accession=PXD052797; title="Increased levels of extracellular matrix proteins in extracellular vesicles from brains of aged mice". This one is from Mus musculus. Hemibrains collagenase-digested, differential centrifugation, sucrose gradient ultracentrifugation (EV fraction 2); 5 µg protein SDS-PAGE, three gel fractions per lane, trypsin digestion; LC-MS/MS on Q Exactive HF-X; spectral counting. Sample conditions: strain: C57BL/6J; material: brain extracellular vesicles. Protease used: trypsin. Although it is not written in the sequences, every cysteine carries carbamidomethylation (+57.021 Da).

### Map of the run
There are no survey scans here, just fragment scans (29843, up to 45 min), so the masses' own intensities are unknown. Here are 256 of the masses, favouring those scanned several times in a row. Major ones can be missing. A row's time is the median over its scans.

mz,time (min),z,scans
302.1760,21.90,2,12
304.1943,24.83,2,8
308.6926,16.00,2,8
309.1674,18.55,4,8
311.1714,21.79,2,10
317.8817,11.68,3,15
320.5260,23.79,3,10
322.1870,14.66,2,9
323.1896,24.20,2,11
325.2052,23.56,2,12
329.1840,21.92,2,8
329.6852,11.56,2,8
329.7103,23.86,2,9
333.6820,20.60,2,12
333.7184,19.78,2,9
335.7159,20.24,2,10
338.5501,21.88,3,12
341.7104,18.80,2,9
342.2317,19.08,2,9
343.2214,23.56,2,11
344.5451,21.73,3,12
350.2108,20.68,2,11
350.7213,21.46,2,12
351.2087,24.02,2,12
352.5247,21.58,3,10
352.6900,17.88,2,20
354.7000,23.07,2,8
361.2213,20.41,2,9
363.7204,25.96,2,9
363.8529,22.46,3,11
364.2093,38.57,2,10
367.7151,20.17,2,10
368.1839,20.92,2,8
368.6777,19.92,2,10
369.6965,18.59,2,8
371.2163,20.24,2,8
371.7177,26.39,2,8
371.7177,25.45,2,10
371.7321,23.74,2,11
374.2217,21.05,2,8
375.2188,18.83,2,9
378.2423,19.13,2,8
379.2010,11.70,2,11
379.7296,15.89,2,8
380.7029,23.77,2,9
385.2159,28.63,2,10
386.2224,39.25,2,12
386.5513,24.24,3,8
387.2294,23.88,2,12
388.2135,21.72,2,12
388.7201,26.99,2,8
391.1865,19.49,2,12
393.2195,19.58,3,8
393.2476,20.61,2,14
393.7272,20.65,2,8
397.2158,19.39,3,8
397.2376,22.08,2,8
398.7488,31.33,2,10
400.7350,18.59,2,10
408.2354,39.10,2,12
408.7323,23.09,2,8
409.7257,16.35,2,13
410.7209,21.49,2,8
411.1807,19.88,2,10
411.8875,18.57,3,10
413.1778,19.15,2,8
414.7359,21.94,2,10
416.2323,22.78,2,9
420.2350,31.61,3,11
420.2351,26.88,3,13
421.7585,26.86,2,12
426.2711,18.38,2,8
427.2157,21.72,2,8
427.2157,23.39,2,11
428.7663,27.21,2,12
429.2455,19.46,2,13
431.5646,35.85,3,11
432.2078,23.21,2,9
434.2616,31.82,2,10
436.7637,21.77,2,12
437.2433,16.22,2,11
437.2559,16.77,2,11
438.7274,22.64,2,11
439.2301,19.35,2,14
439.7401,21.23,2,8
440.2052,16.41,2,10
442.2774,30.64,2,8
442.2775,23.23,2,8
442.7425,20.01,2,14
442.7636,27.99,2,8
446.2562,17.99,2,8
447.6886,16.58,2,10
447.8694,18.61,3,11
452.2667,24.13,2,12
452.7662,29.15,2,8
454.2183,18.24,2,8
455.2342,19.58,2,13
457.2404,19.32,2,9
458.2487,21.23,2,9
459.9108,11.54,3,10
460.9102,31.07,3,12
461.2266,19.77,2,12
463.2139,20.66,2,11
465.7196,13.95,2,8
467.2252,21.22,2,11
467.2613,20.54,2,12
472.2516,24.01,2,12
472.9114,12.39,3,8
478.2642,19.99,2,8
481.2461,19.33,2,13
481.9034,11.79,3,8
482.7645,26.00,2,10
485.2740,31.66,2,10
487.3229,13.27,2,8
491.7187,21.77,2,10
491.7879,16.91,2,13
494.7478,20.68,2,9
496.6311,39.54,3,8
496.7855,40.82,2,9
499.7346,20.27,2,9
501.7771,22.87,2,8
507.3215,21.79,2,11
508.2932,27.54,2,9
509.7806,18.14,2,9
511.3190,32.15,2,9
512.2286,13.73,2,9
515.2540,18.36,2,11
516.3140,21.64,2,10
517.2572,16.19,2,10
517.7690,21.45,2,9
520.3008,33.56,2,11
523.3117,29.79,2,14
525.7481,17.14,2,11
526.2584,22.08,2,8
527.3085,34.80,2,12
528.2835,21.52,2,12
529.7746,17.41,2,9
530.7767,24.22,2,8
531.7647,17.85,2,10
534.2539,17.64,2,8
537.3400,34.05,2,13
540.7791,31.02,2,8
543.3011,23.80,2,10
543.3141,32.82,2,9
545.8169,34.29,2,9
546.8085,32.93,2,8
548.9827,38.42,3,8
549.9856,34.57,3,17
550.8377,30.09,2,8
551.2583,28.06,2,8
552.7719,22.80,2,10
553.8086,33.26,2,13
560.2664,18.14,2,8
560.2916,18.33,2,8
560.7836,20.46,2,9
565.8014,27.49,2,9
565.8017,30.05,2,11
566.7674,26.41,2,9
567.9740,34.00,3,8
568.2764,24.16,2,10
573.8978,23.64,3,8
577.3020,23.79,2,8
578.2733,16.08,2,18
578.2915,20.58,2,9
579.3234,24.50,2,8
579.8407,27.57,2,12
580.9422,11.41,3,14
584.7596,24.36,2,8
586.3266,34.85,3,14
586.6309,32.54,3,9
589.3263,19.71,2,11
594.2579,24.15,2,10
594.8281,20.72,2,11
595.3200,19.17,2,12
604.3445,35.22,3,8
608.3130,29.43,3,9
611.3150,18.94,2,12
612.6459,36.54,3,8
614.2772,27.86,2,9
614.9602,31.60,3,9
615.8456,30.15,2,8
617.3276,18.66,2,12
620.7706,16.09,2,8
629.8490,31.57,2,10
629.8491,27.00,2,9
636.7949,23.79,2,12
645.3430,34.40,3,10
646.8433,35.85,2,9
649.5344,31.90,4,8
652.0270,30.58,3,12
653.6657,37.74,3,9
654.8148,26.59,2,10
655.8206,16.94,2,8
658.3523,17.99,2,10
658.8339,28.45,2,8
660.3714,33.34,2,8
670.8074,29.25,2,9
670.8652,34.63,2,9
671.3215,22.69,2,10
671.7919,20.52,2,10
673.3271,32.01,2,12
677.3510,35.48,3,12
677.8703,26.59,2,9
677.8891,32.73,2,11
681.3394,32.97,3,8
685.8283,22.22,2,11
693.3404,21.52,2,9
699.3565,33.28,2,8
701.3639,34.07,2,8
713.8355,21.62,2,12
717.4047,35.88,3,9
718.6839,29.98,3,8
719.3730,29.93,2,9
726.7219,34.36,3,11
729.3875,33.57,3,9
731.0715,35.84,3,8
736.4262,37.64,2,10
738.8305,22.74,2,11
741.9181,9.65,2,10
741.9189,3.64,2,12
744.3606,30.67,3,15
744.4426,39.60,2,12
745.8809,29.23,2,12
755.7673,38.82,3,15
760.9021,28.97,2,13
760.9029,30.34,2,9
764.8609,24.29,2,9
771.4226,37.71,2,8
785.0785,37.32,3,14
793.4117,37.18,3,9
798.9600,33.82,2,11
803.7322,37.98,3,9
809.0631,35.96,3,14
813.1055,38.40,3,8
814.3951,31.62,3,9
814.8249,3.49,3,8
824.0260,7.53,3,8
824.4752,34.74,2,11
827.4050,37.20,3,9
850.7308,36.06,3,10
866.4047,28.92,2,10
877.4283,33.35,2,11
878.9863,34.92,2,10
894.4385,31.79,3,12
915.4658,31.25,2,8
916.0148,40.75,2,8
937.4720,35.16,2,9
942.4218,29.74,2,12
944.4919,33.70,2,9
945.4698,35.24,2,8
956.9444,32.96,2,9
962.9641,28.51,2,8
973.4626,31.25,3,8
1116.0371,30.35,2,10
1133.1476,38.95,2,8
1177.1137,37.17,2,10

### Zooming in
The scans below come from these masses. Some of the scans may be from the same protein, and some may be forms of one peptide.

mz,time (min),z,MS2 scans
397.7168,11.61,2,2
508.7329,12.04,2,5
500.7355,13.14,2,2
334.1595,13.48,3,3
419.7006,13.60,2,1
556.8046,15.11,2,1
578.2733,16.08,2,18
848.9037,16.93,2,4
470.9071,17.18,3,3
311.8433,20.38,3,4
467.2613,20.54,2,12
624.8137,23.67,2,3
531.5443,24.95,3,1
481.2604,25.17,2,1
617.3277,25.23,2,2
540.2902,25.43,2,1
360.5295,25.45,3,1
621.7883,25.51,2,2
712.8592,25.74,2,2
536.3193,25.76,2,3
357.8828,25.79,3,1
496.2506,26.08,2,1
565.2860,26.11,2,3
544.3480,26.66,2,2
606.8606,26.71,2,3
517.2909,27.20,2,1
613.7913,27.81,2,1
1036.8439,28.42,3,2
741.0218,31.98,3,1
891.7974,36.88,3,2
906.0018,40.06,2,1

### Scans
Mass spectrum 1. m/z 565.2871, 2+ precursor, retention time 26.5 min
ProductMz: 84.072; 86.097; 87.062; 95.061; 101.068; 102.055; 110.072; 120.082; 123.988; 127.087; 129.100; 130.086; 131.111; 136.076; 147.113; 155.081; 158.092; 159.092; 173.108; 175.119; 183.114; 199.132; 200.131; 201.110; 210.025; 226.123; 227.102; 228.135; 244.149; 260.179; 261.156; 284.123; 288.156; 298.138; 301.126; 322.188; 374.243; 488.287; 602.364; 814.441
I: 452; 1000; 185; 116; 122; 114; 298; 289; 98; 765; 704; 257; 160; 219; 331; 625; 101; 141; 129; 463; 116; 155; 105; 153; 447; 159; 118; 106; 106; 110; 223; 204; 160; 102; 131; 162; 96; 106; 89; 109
What each peak is: 147.11 = y1 +K; 261.16 = y2 +N; 374.24 = y3 +L; 488.29 = y4 +N; 155.08 = b2 +GP; 284.12 = b3 +E; 130.09 = y1-NH3; 127.09 = a2; 298.14 = int(PEA); 86.10 = imm L/I; 102.06 = imm E; 159.09 = imm W
Top candidate: GPEATWNLNK
Reliability: 0.99
Competing matches: none found
Source protein: Lysosome-associated membrane glycoprotein 5 (Lamp5, Q9D387)

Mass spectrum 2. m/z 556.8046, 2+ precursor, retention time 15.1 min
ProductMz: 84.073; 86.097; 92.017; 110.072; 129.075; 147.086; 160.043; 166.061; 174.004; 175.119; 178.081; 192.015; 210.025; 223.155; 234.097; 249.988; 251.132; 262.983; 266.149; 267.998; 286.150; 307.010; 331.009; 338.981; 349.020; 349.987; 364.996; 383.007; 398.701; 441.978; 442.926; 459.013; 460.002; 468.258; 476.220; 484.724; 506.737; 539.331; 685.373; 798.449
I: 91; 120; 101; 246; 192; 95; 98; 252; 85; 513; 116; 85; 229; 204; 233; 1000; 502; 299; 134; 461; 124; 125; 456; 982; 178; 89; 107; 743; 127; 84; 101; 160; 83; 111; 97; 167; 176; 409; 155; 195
What each peak is: 175.12 = y1 +R; 685.37 = y6-CH4SO; 223.16 = a2; 86.10 = imm L/I; 110.07 = imm H
Top candidate: IHLM(ox)QNGKR
Reliability: 0.60
Competing matches: none found
Source protein: Synaptotagmin-1 (Syt1, P46096) (or a close relative), if the peptide is right

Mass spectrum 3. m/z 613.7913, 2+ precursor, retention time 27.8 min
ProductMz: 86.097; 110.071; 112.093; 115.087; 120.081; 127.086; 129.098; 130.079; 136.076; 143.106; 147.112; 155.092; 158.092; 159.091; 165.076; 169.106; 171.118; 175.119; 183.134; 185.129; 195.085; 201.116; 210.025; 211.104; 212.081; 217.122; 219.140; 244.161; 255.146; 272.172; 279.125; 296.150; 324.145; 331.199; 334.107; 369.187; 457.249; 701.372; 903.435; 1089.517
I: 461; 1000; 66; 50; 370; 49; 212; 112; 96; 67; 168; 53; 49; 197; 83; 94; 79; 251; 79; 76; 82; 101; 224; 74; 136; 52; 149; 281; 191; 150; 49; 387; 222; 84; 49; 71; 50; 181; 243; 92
What each peak is: 175.12 = y1 +R; 272.17 = y2 +P; 457.25 = y4 +AN; 701.37 = y6 +ML; 903.44 = y8 +SD; 1089.52 = y9 +W; 324.15 = b2 +HW; 158.09 = y1-NH3; 255.15 = y2-NH3; 369.19 = y3-NH3; 296.15 = a2; 185.13 = int(LA); 334.11 = int(SDM); 86.10 = imm L/I; 110.07 = imm H; 159.09 = imm W
Top candidate: HWSDMLANPR
Reliability: 0.98
Competing matches: none found
Source protein: Synaptotagmin-1 (Syt1, P46096) (or a close relative)

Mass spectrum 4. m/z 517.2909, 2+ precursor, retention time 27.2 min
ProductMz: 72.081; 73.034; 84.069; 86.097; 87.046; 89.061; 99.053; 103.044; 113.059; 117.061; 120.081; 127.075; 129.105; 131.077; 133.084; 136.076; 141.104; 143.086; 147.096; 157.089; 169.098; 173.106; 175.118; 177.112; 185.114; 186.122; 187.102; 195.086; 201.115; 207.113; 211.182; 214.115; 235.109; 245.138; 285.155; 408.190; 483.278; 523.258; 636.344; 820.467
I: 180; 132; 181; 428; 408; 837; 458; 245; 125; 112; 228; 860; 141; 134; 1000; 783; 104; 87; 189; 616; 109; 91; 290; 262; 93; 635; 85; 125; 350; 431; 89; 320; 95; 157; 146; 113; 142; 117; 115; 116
What each peak is: 175.12 = y1 +R; 523.26 = y4 +AYN; 636.34 = y5 +L; 820.47 = y7 +AL; 214.12 = b2 +NV; 285.16 = b3 +A; 186.12 = a2; 72.08 = imm V; 86.10 = imm L/I; 136.08 = imm Y
Top candidate: NVALLAYNR
Reliability: 0.99
Competing matches: none found
Source protein: Prenylcysteine oxidase 1-like (Pcyox1l, Q8C7K6)

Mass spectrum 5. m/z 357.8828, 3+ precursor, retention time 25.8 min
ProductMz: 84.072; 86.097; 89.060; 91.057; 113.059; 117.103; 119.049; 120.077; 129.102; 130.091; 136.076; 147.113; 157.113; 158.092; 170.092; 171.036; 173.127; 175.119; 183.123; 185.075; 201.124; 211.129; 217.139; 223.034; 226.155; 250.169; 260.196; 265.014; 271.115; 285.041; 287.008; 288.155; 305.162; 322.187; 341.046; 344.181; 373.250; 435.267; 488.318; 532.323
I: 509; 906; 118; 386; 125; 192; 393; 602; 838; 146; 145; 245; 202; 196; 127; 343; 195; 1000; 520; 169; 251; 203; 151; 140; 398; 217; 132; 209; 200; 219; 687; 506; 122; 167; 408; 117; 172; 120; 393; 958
What each peak is: 175.12 = y1 +R; 322.19 = y2 +F; 435.27 = y3 +L; 532.32 = y4 +P; 158.09 = y1-NH3; 305.16 = y2-NH3; 86.10 = imm L/I
Top candidate: VQSPKPLFR
Reliability: 0.98
Competing matches: none found
Source protein: Prenylcysteine oxidase 1-like (Pcyox1l, Q8C7K6)

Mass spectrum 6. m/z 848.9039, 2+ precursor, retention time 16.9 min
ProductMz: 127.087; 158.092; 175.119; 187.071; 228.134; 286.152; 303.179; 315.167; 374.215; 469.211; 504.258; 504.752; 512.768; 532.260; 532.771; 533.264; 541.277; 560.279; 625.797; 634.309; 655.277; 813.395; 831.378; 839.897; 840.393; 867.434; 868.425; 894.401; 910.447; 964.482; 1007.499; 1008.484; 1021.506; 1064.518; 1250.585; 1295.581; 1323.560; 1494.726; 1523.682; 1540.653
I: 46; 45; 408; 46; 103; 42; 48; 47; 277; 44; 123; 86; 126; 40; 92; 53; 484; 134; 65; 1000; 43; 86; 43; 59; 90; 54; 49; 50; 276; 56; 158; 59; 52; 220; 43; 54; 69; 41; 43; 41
What each peak is: 175.12 = y1 +R; 303.18 = y2 +Q; 374.22 = y3 +A; 560.28 = y5 +GE; 512.77 = y10++; 541.28 = y11++ +G; 634.31 = y13++ +GE; 228.13 = b3 +GGL; 315.17 = b4 +S; 158.09 = y1-NH3; 286.15 = y2-NH3; 813.40 = y8-NH3; 910.45 = y9-NH3; 1007.50 = y10-NH3; 504.26 = y10-NH3++; 1064.52 = y11-NH3; 532.77 = y11-NH3++; 1250.59 = y13-NH3; 625.80 = y13-NH3++; 469.21 = b6-H2O; 655.28 = b8-H2O; 839.90 = parent-H2O++; 840.39 = parent-NH3++; 187.07 = int(GE)
Top candidate: GGLSDGEGPPGGRGEAQR
Reliability: 0.99
Competing matches: none found
Source protein: Synaptic vesicle glycoprotein 2A (Sv2a, Q9JIS5)

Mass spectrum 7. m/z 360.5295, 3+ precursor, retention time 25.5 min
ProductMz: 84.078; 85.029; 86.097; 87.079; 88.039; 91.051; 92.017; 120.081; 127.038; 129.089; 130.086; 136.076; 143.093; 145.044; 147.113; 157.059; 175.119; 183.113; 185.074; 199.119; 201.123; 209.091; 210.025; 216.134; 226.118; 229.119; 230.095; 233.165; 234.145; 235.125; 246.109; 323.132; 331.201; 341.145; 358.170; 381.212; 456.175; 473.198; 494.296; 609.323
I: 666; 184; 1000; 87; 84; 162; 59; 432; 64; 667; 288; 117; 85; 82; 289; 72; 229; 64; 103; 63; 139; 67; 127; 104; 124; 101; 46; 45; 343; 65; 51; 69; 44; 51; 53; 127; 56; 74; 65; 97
What each peak is: 147.11 = y1 +K; 234.15 = y2 +S; 381.21 = y3 +F; 494.30 = y4 +L; 609.32 = y5 +D; 229.12 = b2 +LD; 130.09 = y1-NH3; 216.13 = y2-H2O; 201.12 = a2; 358.17 = int(DNK); 473.20 = int(DNKD); 86.10 = imm L/I; 88.04 = imm D; 120.08 = imm F
Top candidate: LDNKDLFSK
Reliability: 0.99
Competing matches: none found
Source protein: Copine-6 (Cpne6, Q9Z140)

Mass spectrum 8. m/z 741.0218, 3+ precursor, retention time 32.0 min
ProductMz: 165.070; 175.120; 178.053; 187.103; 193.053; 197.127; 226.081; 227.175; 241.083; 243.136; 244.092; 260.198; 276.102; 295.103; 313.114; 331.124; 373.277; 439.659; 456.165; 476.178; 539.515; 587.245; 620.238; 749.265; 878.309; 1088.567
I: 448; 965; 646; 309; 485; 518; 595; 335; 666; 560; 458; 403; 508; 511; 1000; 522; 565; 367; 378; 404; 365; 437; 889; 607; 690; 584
What each peak is: 260.20 = y2 +IK; 373.28 = y3 +L; 1088.57 = y9; 276.10 = b2 +M(ox)Q; 620.24 = b5 +SQE; 749.27 = b6 +E; 878.31 = b7 +E
Top candidate: M(ox)QSQEEEAAITEQDLELIK
Reliability: 0.90
Competing matches: none found
Source protein: Syntaxin-12 (Stx12, Q9ER00)

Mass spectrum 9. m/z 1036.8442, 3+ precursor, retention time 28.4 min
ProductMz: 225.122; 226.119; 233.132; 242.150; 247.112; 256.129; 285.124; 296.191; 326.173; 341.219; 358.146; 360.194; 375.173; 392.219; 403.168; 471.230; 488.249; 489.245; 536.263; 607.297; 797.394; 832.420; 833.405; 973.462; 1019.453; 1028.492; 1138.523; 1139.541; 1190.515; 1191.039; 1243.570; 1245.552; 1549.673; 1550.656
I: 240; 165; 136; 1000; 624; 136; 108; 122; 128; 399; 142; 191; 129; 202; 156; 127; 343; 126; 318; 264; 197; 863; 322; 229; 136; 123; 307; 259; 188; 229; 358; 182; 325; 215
What each peak is: 392.22 = y4; 536.26 = y6 +GS; 607.30 = y7 +A; 832.42 = y9 +PQ; 1243.57 = y13; 242.15 = b2 +LQ; 341.22 = b3 +V; 488.25 = b4 +M(ox); 225.12 = b2-NH3; 471.23 = b4-NH3; 1139.54 = b10-H2O; 226.12 = int(QP); 247.11 = int(VM(ox)); 360.19 = int(VM(ox)I)
Top candidate: LQVM(ox)IQPSEDIVRPENGPEQPQAGSSASK
Reliability: 0.90
Competing matches: none found
Source protein: Sodium- and chloride-dependent GABA transporter 1 (Slc6a1, P31648)

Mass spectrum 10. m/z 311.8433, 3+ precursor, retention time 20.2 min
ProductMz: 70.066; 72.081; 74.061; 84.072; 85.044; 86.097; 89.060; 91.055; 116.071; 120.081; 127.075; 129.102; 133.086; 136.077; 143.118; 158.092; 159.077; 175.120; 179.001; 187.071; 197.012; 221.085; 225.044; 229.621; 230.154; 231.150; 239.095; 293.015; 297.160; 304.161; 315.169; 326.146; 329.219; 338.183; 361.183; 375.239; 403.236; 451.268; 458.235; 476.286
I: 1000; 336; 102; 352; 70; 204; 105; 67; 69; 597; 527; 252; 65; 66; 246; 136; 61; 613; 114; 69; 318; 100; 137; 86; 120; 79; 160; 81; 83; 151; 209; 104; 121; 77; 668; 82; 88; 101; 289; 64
What each peak is: 175.12 = y1 +R; 304.16 = y2 +E; 361.18 = y3 +G; 458.24 = y4 +P; 229.62 = y4++; 329.22 = b3 +TKV; 476.29 = b4 +F; 158.09 = y1-NH3; 74.06 = a1; 159.08 = int(GE-CO); 187.07 = int(GE); 375.24 = int(KVF); 70.07 = imm P; 72.08 = imm V; 120.08 = imm F
Top candidate: TKVFPGER
Reliability: 0.99
Competing matches: none found
Source protein: Synaptic vesicle glycoprotein 2A (Sv2a, Q9JIS5)

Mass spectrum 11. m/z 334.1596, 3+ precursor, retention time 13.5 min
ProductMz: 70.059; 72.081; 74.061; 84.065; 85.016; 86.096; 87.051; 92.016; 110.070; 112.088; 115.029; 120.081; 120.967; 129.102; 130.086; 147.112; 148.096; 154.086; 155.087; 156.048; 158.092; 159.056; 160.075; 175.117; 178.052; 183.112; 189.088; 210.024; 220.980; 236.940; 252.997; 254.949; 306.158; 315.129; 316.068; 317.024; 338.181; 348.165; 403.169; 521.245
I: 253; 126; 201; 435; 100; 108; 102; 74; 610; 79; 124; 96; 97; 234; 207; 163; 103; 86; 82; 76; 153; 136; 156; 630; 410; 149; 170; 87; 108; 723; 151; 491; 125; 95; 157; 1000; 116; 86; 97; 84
What each peak is: 175.12 = y1 +R; 306.16 = y2 +M; 521.25 = y4 +TN; 348.17 = b6++; 158.09 = y1-NH3; 403.17 = y3-NH3; 72.08 = imm V; 74.06 = imm T; 110.07 = imm H; 112.09 = imm R-NH3
Top candidate: QVHDTNMR
Reliability: 0.90
Competing matches: none found
Source protein: Synaptic vesicle glycoprotein 2A (Sv2a, Q9JIS5) (or a close relative)

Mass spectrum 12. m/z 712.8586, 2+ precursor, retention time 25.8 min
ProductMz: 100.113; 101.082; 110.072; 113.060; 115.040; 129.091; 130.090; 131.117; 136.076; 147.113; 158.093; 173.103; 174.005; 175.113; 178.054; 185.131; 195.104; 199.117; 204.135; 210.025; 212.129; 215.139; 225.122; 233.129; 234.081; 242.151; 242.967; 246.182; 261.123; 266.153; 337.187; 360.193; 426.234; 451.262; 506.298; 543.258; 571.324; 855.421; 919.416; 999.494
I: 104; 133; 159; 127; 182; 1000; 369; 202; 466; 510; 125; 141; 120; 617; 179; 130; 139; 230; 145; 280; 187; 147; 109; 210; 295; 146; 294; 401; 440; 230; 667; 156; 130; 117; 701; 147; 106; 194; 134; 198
What each peak is: 147.11 = y1 +K; 246.18 = y2 +V; 506.30 = y4 +PY; 919.42 = b9; 426.23 = b4-CH4SO; 855.42 = b9-CH4SO; 360.19 = int(PYV); 136.08 = imm Y
Top candidate: KM(ox)DVGGLSDPYVK
Reliability: 0.90
Competing matches: none found
Source protein: Synaptotagmin-1 (Syt1, P46096) (or a close relative)

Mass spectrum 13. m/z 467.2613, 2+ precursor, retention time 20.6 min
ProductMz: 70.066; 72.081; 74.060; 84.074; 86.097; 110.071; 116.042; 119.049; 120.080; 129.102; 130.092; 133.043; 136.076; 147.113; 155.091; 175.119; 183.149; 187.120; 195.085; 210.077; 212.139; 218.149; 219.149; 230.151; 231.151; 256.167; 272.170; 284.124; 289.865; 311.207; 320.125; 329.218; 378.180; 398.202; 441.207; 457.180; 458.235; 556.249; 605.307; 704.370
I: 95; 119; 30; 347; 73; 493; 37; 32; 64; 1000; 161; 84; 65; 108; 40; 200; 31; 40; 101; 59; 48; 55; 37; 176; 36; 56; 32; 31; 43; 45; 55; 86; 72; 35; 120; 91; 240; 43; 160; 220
Same neutral mass as scan 10, at another charge and at about the same time. The peaks in common include scan 10's b3, y1 and y4.
What each peak is: 175.12 = y1 +R; 458.24 = y4 +PGE; 605.31 = y5 +F; 704.37 = y6 +V; 230.15 = b2 +TK; 329.22 = b3 +V; 441.21 = y4-NH3; 212.14 = b2-H2O; 311.21 = b3-H2O; 74.06 = a1; 284.12 = int(PGE); 70.07 = imm P; 72.08 = imm V; 120.08 = imm F
Top candidate: TKVFPGER
Reliability: 0.98
Competing matches: none found
Source protein: Synaptic vesicle glycoprotein 2A (Sv2a, Q9JIS5)

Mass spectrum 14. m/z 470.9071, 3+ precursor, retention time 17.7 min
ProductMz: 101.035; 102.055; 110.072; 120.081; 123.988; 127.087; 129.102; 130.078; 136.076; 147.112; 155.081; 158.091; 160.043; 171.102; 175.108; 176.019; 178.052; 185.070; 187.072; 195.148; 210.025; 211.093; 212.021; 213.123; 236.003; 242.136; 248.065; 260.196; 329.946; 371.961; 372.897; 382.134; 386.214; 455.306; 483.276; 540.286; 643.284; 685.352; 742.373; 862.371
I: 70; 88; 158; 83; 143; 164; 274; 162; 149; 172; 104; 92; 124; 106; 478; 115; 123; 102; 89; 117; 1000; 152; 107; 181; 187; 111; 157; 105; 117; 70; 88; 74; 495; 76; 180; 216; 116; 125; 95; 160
What each peak is: 386.21 = y4; 483.28 = y5 +P; 242.14 = y5++; 540.29 = y6 +G; 685.35 = b7; 742.37 = b8 +G; 158.09 = y1-NH3; 120.08 = b2-NH3++; 102.06 = imm E
Top candidate: VRGGLSDGEGPPGGR
Reliability: 0.85
Competing matches: none found
Source protein: Synaptic vesicle glycoprotein 2A (Sv2a, Q9JIS5)

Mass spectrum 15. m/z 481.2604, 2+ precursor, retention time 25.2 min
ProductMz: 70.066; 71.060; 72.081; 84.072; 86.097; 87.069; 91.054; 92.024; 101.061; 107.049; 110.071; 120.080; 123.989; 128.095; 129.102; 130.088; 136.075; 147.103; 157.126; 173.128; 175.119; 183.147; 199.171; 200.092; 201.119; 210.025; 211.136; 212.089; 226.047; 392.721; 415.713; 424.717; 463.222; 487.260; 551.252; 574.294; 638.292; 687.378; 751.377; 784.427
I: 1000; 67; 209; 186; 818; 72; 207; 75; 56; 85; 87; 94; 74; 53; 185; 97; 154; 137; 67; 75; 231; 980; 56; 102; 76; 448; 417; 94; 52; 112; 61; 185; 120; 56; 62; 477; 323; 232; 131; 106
What each peak is: 175.12 = y1 +R; 638.29 = y5; 751.38 = y6 +L; 424.72 = y7++ +P; 487.26 = y4-CH4SO; 574.29 = y5-CH4SO; 687.38 = y6-CH4SO; 784.43 = y7-CH4SO; 392.72 = y7-CH4SO++; 415.71 = y7-H2O++; 183.15 = a2; 70.07 = imm P; 86.10 = imm L/I
Top candidate: IPLSQM(ox)TR
Reliability: 0.99
Competing matches: none found
Source protein: Selenoprotein M (Selenom, Q8VHC3)

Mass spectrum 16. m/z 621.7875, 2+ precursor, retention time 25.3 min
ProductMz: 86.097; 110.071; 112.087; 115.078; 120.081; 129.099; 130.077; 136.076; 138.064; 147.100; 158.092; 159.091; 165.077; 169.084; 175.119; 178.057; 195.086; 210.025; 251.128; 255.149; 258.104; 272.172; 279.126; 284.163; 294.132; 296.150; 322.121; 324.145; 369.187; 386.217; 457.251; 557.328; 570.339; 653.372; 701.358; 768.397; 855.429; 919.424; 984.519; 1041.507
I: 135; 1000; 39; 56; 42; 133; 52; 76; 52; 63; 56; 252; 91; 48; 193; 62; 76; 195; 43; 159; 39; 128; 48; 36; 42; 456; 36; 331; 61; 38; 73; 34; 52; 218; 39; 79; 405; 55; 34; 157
Against scan 3, this peptide measures about 15.99 Da heavier. Recurring here: that scan's b2, y1, y2 and y4. Shifted by that mass: that scan's y8 to 919.42.
What each peak is: 175.12 = y1 +R; 272.17 = y2 +P; 386.22 = y3 +N; 457.25 = y4 +A; 570.34 = y5 +L; 919.42 = y8 +SDM(ox); 324.15 = b2 +HW; 158.09 = y1-NH3; 255.15 = y2-NH3; 369.19 = y3-NH3; 653.37 = y6-CH4SO; 768.40 = y7-CH4SO; 855.43 = y8-CH4SO; 1041.51 = y9-CH4SO; 296.15 = a2; 86.10 = imm L/I; 110.07 = imm H; 112.09 = imm R-NH3; 159.09 = imm W
Top candidate: HWSDM(ox)LANPR
Reliability: 0.99
Competing matches: none found
Source protein: Synaptotagmin-1 (Syt1, P46096) (or a close relative)

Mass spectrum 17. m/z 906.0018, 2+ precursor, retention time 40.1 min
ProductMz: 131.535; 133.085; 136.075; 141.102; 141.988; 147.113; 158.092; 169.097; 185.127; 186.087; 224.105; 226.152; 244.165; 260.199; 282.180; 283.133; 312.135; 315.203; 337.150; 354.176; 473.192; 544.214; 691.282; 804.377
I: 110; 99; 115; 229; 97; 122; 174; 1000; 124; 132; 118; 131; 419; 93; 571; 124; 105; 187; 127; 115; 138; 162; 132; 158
What each peak is: 147.11 = y1 +K; 244.17 = y2 +P; 315.20 = y3 +A; 186.09 = b2 +NA; 354.18 = b4 +PA; 226.15 = y2-H2O; 337.15 = b4-NH3; 158.09 = a2; 282.18 = int(PAI)
Top candidate: NAPAIIFIDELDAIAPK
Reliability: 0.90
Competing matches: none found
Source protein: Transitional endoplasmic reticulum ATPase (Vcp, Q01853)

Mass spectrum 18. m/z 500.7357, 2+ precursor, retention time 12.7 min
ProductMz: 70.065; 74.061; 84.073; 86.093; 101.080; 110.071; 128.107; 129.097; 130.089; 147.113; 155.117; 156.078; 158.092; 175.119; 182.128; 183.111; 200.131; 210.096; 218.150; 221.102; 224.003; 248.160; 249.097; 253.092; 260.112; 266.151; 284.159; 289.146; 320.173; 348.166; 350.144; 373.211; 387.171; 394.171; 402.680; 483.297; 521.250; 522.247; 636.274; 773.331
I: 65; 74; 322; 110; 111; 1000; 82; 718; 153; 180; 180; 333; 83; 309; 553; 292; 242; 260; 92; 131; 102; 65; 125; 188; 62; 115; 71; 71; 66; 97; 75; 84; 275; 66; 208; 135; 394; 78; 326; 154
What each peak is: 175.12 = y1 +R; 521.25 = y4 +TNM; 636.27 = y5 +D; 773.33 = y6 +H; 387.17 = y6++; 158.09 = y1-NH3; 74.06 = imm T; 110.07 = imm H
Top candidate: QVHDTNMR
Reliability: 0.99
Competing matches: none found
Source protein: Synaptic vesicle glycoprotein 2A (Sv2a, Q9JIS5) (or a close relative)

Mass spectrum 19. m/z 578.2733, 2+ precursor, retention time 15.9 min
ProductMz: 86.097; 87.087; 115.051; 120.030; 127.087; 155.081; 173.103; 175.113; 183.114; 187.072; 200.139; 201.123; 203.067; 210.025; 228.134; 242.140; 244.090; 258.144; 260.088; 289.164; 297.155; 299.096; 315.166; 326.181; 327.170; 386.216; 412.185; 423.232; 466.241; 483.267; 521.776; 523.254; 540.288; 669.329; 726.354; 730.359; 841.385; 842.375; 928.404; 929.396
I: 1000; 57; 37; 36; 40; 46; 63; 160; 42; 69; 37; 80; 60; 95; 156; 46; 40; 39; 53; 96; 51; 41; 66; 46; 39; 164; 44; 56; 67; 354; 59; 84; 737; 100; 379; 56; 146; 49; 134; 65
Against scan 14, this peptide measures about 255.17 Da lighter. Recurring here: scan 14's y4, y5 and y6.
What each peak is: 289.16 = y3 +GGR; 386.22 = y4 +P; 483.27 = y5 +P; 540.29 = y6 +G; 669.33 = y7 +E; 726.35 = y8 +G; 841.39 = y9 +D; 928.40 = y10 +S; 115.05 = b2 +GG; 228.13 = b3 +L; 315.17 = b4 +S; 466.24 = y5-NH3; 523.25 = y6-NH3; 297.16 = b4-H2O; 412.19 = b5-H2O; 200.14 = a3; 127.09 = int(GP-CO); 155.08 = int(GP); 183.11 = int(LS-H2O); 187.07 = int(GE); 201.12 = int(LS); 203.07 = int(SD); 244.09 = int(GEG); 258.14 = int(GLS); 260.09 = int(SDG); 86.10 = imm L/I
Top candidate: GGLSDGEGPPGGR
Reliability: 0.99
Competing matches: none found
Source protein: Synaptic vesicle glycoprotein 2A (Sv2a, Q9JIS5)

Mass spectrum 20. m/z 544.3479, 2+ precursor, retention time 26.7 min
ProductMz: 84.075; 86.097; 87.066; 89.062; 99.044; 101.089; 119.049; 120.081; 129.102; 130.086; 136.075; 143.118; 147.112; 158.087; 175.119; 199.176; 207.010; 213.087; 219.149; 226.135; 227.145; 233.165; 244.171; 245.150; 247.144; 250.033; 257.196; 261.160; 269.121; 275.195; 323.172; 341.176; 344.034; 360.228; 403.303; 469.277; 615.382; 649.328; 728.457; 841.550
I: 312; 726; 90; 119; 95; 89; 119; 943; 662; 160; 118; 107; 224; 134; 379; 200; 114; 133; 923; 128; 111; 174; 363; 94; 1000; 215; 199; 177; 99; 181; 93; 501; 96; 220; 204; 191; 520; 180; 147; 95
What each peak is: 147.11 = y1 +K; 403.30 = y3 +KK; 615.38 = y5 +PD; 841.55 = y7 +LL; 247.14 = b2 +VF; 360.23 = b3 +L; 129.10 = y1-H2O; 130.09 = y1-NH3; 257.20 = y2-H2O; 219.15 = a2; 213.09 = int(PD); 233.17 = int(FL-CO); 261.16 = int(FL); 469.28 = int(PDKK); 86.10 = imm L/I; 120.08 = imm F
Top candidate: VFLLPDKKK
Reliability: 0.99
Competing matches: none found
Source protein: Synaptotagmin-1 (Syt1, P46096) (or a close relative)

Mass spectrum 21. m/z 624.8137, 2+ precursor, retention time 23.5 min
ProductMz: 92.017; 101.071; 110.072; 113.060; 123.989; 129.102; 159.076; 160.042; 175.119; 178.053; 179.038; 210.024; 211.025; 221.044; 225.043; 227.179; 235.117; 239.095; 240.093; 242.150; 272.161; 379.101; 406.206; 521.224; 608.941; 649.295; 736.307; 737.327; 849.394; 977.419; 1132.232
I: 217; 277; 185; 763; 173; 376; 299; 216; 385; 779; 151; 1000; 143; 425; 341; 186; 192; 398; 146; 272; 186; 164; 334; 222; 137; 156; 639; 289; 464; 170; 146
What each peak is: 175.12 = y1 +R; 406.21 = y4 +SSG; 521.22 = y5 +D; 649.30 = y6 +Q; 736.31 = y7 +S; 849.39 = y8 +L; 159.08 = b2 +TG; 272.16 = b3 +L; 101.07 = imm Q
Top candidate: TGLQLSQDSSGR
Reliability: 0.99
Competing matches: none found
Source protein: Phospholipid transfer protein (Pltp, P55065)

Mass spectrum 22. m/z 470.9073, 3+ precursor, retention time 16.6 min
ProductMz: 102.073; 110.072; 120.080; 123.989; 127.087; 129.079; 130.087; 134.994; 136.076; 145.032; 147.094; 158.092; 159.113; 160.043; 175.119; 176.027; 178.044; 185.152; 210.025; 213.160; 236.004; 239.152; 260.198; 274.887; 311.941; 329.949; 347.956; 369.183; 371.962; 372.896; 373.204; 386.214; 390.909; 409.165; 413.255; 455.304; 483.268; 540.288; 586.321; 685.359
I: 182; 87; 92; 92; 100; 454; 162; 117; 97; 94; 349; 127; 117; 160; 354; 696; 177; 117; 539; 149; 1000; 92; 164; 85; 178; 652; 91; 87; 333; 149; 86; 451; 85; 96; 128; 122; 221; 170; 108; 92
Same precursor as scan 14. The peaks in common include that scan's b7, y4, y5 and y6.
What each peak is: 175.12 = y1 +R; 386.21 = y4 +PGG; 483.27 = y5 +P; 540.29 = y6 +G; 685.36 = b7; 158.09 = y1-NH3; 369.18 = y4-NH3; 239.15 = b2-NH3; 120.08 = b2-NH3++
Top candidate: VRGGLSDGEGPPGGR
Reliability: 0.90
Competing matches: none found
Source protein: Synaptic vesicle glycoprotein 2A (Sv2a, Q9JIS5)

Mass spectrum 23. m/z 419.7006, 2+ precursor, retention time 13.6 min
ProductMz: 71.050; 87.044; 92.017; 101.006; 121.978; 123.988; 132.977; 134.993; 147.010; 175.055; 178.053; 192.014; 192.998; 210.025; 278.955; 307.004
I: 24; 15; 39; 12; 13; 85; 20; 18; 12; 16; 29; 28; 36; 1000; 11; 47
What each peak is: nothing assigned
Top candidate: NTYPSEK
Reliability: 0.60
Competing matches: none found
Source protein: G-protein coupled receptor-associated protein LMBRD2 (Lmbrd2, Q8C561), if the peptide is right

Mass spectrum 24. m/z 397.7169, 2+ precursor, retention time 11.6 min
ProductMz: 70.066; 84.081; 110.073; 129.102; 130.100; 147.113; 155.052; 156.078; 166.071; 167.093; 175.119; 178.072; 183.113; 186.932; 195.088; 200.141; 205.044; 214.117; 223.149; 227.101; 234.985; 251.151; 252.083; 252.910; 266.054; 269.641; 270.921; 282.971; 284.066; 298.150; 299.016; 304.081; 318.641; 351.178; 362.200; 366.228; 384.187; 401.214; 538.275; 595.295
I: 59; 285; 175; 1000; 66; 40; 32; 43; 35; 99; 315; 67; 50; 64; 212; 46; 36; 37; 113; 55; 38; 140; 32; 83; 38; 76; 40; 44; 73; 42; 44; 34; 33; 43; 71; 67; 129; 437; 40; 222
What each peak is: 175.12 = y1 +R; 401.21 = y3 +PE; 538.28 = y4 +H; 269.64 = y4++; 595.30 = y5 +G; 298.15 = y5++; 362.20 = y6++ +K; 200.14 = b2 +AK; 384.19 = y3-NH3; 183.11 = b2-NH3; 70.07 = imm P; 84.08 = imm K-NH3; 110.07 = imm H
Top candidate: AKGHPER
Reliability: 0.98
Competing matches: none found
Source protein: Synaptic vesicle glycoprotein 2A (Sv2a, Q9JIS5)

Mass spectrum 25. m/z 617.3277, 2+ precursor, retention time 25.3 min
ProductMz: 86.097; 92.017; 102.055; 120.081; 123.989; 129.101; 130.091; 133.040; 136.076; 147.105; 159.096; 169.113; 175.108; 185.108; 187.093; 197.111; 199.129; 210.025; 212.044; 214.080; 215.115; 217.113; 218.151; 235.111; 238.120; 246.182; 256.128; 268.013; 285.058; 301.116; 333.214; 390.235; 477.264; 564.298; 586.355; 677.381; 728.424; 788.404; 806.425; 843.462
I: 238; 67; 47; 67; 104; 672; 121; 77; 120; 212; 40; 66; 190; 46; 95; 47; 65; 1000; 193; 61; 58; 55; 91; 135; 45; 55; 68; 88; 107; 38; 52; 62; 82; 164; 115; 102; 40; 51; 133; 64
What each peak is: 218.15 = y2 +AK; 586.36 = y6; 728.42 = y8 +AA; 843.46 = y9 +D; 129.10 = y1-H2O; 235.11 = a2; 86.10 = imm L/I; 120.08 = imm F
Top candidate: DFKDAAPSALAK
Reliability: 0.90
Competing matches: none found
Source protein: Copine-6 (Cpne6, Q9Z140)

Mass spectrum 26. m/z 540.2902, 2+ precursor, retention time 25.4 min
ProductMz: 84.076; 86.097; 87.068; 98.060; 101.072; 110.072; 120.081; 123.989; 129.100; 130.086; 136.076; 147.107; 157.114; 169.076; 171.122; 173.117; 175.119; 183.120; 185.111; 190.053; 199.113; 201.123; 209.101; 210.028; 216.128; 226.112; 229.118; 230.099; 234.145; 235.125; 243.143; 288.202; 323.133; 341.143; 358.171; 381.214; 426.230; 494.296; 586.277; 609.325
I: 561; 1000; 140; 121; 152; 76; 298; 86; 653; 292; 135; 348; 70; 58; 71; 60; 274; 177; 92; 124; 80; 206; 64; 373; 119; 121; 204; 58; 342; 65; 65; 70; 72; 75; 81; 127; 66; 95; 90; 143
Same neutral mass as scan 7, at another charge and at about the same time. Recurring here: that scan's b2, y2, y3, y4 and y5.
What each peak is: 234.15 = y2 +SK; 381.21 = y3 +F; 494.30 = y4 +L; 609.33 = y5 +D; 426.23 = y7++ +NK; 229.12 = b2 +LD; 586.28 = b5 +NKD; 130.09 = y1-NH3; 201.12 = a2; 358.17 = int(DNK); 86.10 = imm L/I; 120.08 = imm F
Top candidate: LDNKDLFSK
Reliability: 0.99
Competing matches: none found
Source protein: Copine-6 (Cpne6, Q9Z140)

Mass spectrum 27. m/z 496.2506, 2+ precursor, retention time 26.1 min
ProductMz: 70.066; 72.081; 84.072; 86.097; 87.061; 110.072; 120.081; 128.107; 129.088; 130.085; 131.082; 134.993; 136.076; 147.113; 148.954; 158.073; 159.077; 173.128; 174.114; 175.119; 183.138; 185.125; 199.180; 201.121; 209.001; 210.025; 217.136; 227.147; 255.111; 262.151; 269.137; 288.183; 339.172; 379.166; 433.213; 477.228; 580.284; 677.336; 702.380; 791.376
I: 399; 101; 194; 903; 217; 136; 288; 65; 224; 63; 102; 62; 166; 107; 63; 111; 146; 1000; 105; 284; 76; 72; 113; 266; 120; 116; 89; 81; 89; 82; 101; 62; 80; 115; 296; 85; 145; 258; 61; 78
What each peak is: 175.12 = y1 +R; 262.15 = y2 +S; 433.21 = y4 +GN; 580.28 = y5 +F; 677.34 = y6 +P; 339.17 = y6++; 791.38 = y7 +N; 201.12 = b2 +SI; 173.13 = a2; 70.07 = imm P; 86.10 = imm L/I; 120.08 = imm F
Top candidate: SINPFGNSR
Reliability: 0.99
Competing matches: none found
Source protein: H(+)/Cl(-) exchange transporter 4 (Clcn4, Q61418) (or a close relative)

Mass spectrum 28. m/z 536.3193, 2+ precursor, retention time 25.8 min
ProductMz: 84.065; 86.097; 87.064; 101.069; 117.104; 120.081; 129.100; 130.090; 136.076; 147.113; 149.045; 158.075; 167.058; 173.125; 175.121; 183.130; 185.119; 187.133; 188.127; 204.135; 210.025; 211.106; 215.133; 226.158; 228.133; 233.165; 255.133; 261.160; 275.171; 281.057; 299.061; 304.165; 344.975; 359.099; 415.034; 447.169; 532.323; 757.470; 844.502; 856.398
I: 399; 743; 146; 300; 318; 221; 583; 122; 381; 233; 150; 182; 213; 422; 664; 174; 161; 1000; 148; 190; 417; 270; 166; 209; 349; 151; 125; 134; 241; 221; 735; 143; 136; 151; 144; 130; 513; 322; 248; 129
What each peak is: 175.12 = y1 +R; 532.32 = y4 +PLF; 757.47 = y6 +PK; 844.50 = y7 +S; 228.13 = b2 +VQ; 211.11 = b2-NH3; 86.10 = imm L/I; 101.07 = imm Q; 120.08 = imm F
Top candidate: VQSPKPLFR
Reliability: 0.99
Competing matches: none found
Source protein: Prenylcysteine oxidase 1-like (Pcyox1l, Q8C7K6)

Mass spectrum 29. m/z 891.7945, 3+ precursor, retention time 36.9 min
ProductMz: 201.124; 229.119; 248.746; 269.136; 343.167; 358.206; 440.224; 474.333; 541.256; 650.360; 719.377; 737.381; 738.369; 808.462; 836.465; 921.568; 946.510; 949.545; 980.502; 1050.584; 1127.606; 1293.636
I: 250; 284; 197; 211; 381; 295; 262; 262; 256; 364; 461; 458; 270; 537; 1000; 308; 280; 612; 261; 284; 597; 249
What each peak is: 474.33 = y4; 946.51 = y8; 1293.64 = y11 +M(ox)TV; 343.17 = b3 +RGE; 440.22 = b4 +P; 650.36 = b6 +PL; 737.38 = b7 +S; 836.47 = b8 +V; 949.55 = b9 +L; 1050.58 = b10 +T; 719.38 = b7-H2O; 808.46 = a8; 201.12 = int(LS); 229.12 = int(VE)
Top candidate: RGEPPLSVLTQDSM(ox)TVEDVETLIK
Reliability: 0.90
Competing matches: none found
Source protein: H(+)/Cl(-) exchange transporter 4 (Clcn4, Q61418)

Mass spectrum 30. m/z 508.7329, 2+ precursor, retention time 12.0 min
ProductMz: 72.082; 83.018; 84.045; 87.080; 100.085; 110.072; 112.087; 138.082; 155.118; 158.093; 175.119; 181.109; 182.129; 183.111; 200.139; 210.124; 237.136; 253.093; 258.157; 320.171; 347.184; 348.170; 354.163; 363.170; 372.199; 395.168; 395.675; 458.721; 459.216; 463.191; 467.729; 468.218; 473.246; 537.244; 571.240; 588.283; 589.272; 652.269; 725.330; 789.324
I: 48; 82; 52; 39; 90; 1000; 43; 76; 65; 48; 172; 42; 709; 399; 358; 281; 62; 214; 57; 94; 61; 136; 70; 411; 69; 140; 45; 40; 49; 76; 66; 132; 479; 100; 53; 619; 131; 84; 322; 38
Relative to scan 18, this peptide measures about 15.99 Da heavier. Recurring here: that scan's y1. Moved by the same mass, divided by the ion's charge: that scan's y4 to 537.24, y5 to 652.27, y6 to 789.32, y6++ to 395.17.
What each peak is: 175.12 = y1 +R; 537.24 = y4 +TNM(ox); 652.27 = y5 +D; 789.32 = y6 +H; 395.17 = y6++; 158.09 = y1-NH3; 258.16 = y2-CH4SO; 372.20 = y3-CH4SO; 473.25 = y4-CH4SO; 725.33 = y6-CH4SO; 363.17 = y6-CH4SO++; 210.12 = b2-H2O; 347.18 = b3-H2O; 463.19 = b4-NH3; 200.14 = a2; 72.08 = imm V; 84.05 = imm Q-NH3; 110.07 = imm H; 112.09 = imm R-NH3
Top candidate: QVHDTNM(ox)R
Reliability: 0.99
Competing matches: none found
Source protein: Synaptic vesicle glycoprotein 2A (Sv2a, Q9JIS5) (or a close relative)

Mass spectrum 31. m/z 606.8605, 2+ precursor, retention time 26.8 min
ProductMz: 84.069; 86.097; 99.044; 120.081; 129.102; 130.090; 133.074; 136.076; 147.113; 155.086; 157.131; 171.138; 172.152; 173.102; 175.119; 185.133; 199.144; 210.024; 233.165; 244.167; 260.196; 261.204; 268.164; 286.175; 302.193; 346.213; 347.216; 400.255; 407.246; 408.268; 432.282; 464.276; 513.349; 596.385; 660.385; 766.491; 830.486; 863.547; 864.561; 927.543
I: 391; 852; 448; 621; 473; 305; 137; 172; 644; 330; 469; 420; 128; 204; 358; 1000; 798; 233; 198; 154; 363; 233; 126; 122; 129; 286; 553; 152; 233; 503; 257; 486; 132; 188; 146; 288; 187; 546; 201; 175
What each peak is: 147.11 = y1 +K; 244.17 = y2 +P; 513.35 = y4 +IR; 660.39 = y5 +M(ox); 830.49 = y7 +GL; 927.54 = y8 +P; 464.28 = y8++; 286.18 = b3 +LAT; 129.10 = y1-H2O; 596.39 = y5-CH4SO; 766.49 = y7-CH4SO; 863.55 = y8-CH4SO; 268.16 = b3-H2O; 157.13 = a2; 86.10 = imm L/I
Top candidate: LATPGLM(ox)IRPK
Reliability: 0.99
Competing matches: none found
Source protein: Sodium/potassium-transporting ATPase subunit beta-2 (Atp1b2, P14231)

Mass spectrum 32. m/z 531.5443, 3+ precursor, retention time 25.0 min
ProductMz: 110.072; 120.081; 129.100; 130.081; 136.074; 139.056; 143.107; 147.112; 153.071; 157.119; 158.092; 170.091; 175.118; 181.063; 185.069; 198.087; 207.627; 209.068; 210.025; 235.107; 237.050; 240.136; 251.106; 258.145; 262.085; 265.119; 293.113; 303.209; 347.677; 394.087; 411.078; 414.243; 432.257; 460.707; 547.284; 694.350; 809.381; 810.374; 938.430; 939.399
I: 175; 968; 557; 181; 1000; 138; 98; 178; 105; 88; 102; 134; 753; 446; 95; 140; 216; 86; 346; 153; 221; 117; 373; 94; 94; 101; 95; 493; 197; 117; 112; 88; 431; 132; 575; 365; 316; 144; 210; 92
What each peak is: 175.12 = y1 +R; 303.21 = y2 +K; 432.26 = y3 +E; 547.28 = y4 +D; 694.35 = y5 +F; 347.68 = y5++; 809.38 = y6 +D; 938.43 = y7 +E; 262.09 = b2 +NM(ox); 158.09 = y1-NH3; 414.24 = y3-H2O; 207.63 = y3-H2O++; 460.71 = y7-H2O++; 198.09 = b2-CH4SO; 240.14 = int(EK-H2O); 258.15 = int(EK); 265.12 = int(YE-CO); 293.11 = int(YE); 120.08 = imm F; 136.07 = imm Y
Top candidate: NM(ox)DDYEDFDEKR
Reliability: 0.99
Competing matches: none found
Source protein: G-protein coupled receptor-associated protein LMBRD2 (Lmbrd2, Q8C561)

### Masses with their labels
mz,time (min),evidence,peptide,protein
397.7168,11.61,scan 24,AKGHPER,Sv2a
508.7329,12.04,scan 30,QVHDTNM(ox)R,Sv2a (or a close relative)
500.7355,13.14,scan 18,QVHDTNMR,Sv2a (or a close relative)
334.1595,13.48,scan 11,QVHDTNMR,Sv2a (or a close relative)
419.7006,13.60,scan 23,NTYPSEK (uncertain),"Lmbrd2, if the peptide is right"
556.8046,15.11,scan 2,IHLM(ox)QNGKR (uncertain),"Syt1 (or a close relative), if the peptide is right"
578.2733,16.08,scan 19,GGLSDGEGPPGGR,Sv2a
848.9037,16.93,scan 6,GGLSDGEGPPGGRGEAQR,Sv2a
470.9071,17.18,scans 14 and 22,VRGGLSDGEGPPGGR,Sv2a
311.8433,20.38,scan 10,TKVFPGER,Sv2a
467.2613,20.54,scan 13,TKVFPGER,Sv2a
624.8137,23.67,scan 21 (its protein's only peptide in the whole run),TGLQLSQDSSGR,Pltp (rests on one peptide)
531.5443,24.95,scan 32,NM(ox)DDYEDFDEKR,Lmbrd2
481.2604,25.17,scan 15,IPLSQM(ox)TR,Selenom
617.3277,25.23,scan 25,DFKDAAPSALAK,Cpne6
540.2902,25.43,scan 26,LDNKDLFSK,Cpne6
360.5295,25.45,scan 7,LDNKDLFSK,Cpne6
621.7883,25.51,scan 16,HWSDM(ox)LANPR,Syt1 (or a close relative)
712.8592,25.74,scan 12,KM(ox)DVGGLSDPYVK,Syt1 (or a close relative)
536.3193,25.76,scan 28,VQSPKPLFR,Pcyox1l
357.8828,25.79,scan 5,VQSPKPLFR,Pcyox1l
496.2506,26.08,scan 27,SINPFGNSR,Clcn4 (or a close relative)
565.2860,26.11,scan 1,GPEATWNLNK,Lamp5
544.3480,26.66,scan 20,VFLLPDKKK,Syt1 (or a close relative)
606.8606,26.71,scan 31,LATPGLM(ox)IRPK,Atp1b2
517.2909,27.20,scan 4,NVALLAYNR,Pcyox1l
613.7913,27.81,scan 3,HWSDMLANPR,Syt1 (or a close relative)
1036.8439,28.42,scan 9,LQVM(ox)IQPSEDIVRPENGPEQPQAGSSASK,Slc6a1
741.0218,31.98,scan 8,M(ox)QSQEEEAAITEQDLELIK,Stx12
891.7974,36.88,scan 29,RGEPPLSVLTQDSM(ox)TVEDVETLIK,Clcn4
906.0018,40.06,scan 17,NAPAIIFIDELDAIAPK,Vcp

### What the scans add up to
- Scans 3, 12, 16 and 20: 3 peptides of Synaptotagmin-1 (Syt1, P46096). These scans cover residues 183-191, 301-313 and 389-398 of its 421 residues. Each could also come from a close relative. Scan 2 may belong here too.
- Scans 4, 5 and 28: 2 peptides of Prenylcysteine oxidase 1-like (Pcyox1l, Q8C7K6). These scans cover residues 397-405 and 466-474 of its 495 residues.
- Scans 6, 10, 11, 13, 14, 18, 19, 22, 24 and 30: 6 peptides of Synaptic vesicle glycoprotein 2A (Sv2a, Q9JIS5). These scans cover residues 122-141, 376-390 and 484-491 of its 742 residues. 1 of the peptides could also come from a close relative.
- Scans 7, 25 and 26: 2 peptides of Copine-6 (Cpne6, Q9Z140). These scans cover residues 163-171 and 509-520 of its 557 residues.
- Scans 27 and 29: 2 peptides of H(+)/Cl(-) exchange transporter 4 (Clcn4, Q61418). These scans cover residues 294-302 and 591-614 of its 747 residues. 1 of the peptides could also come from a close relative.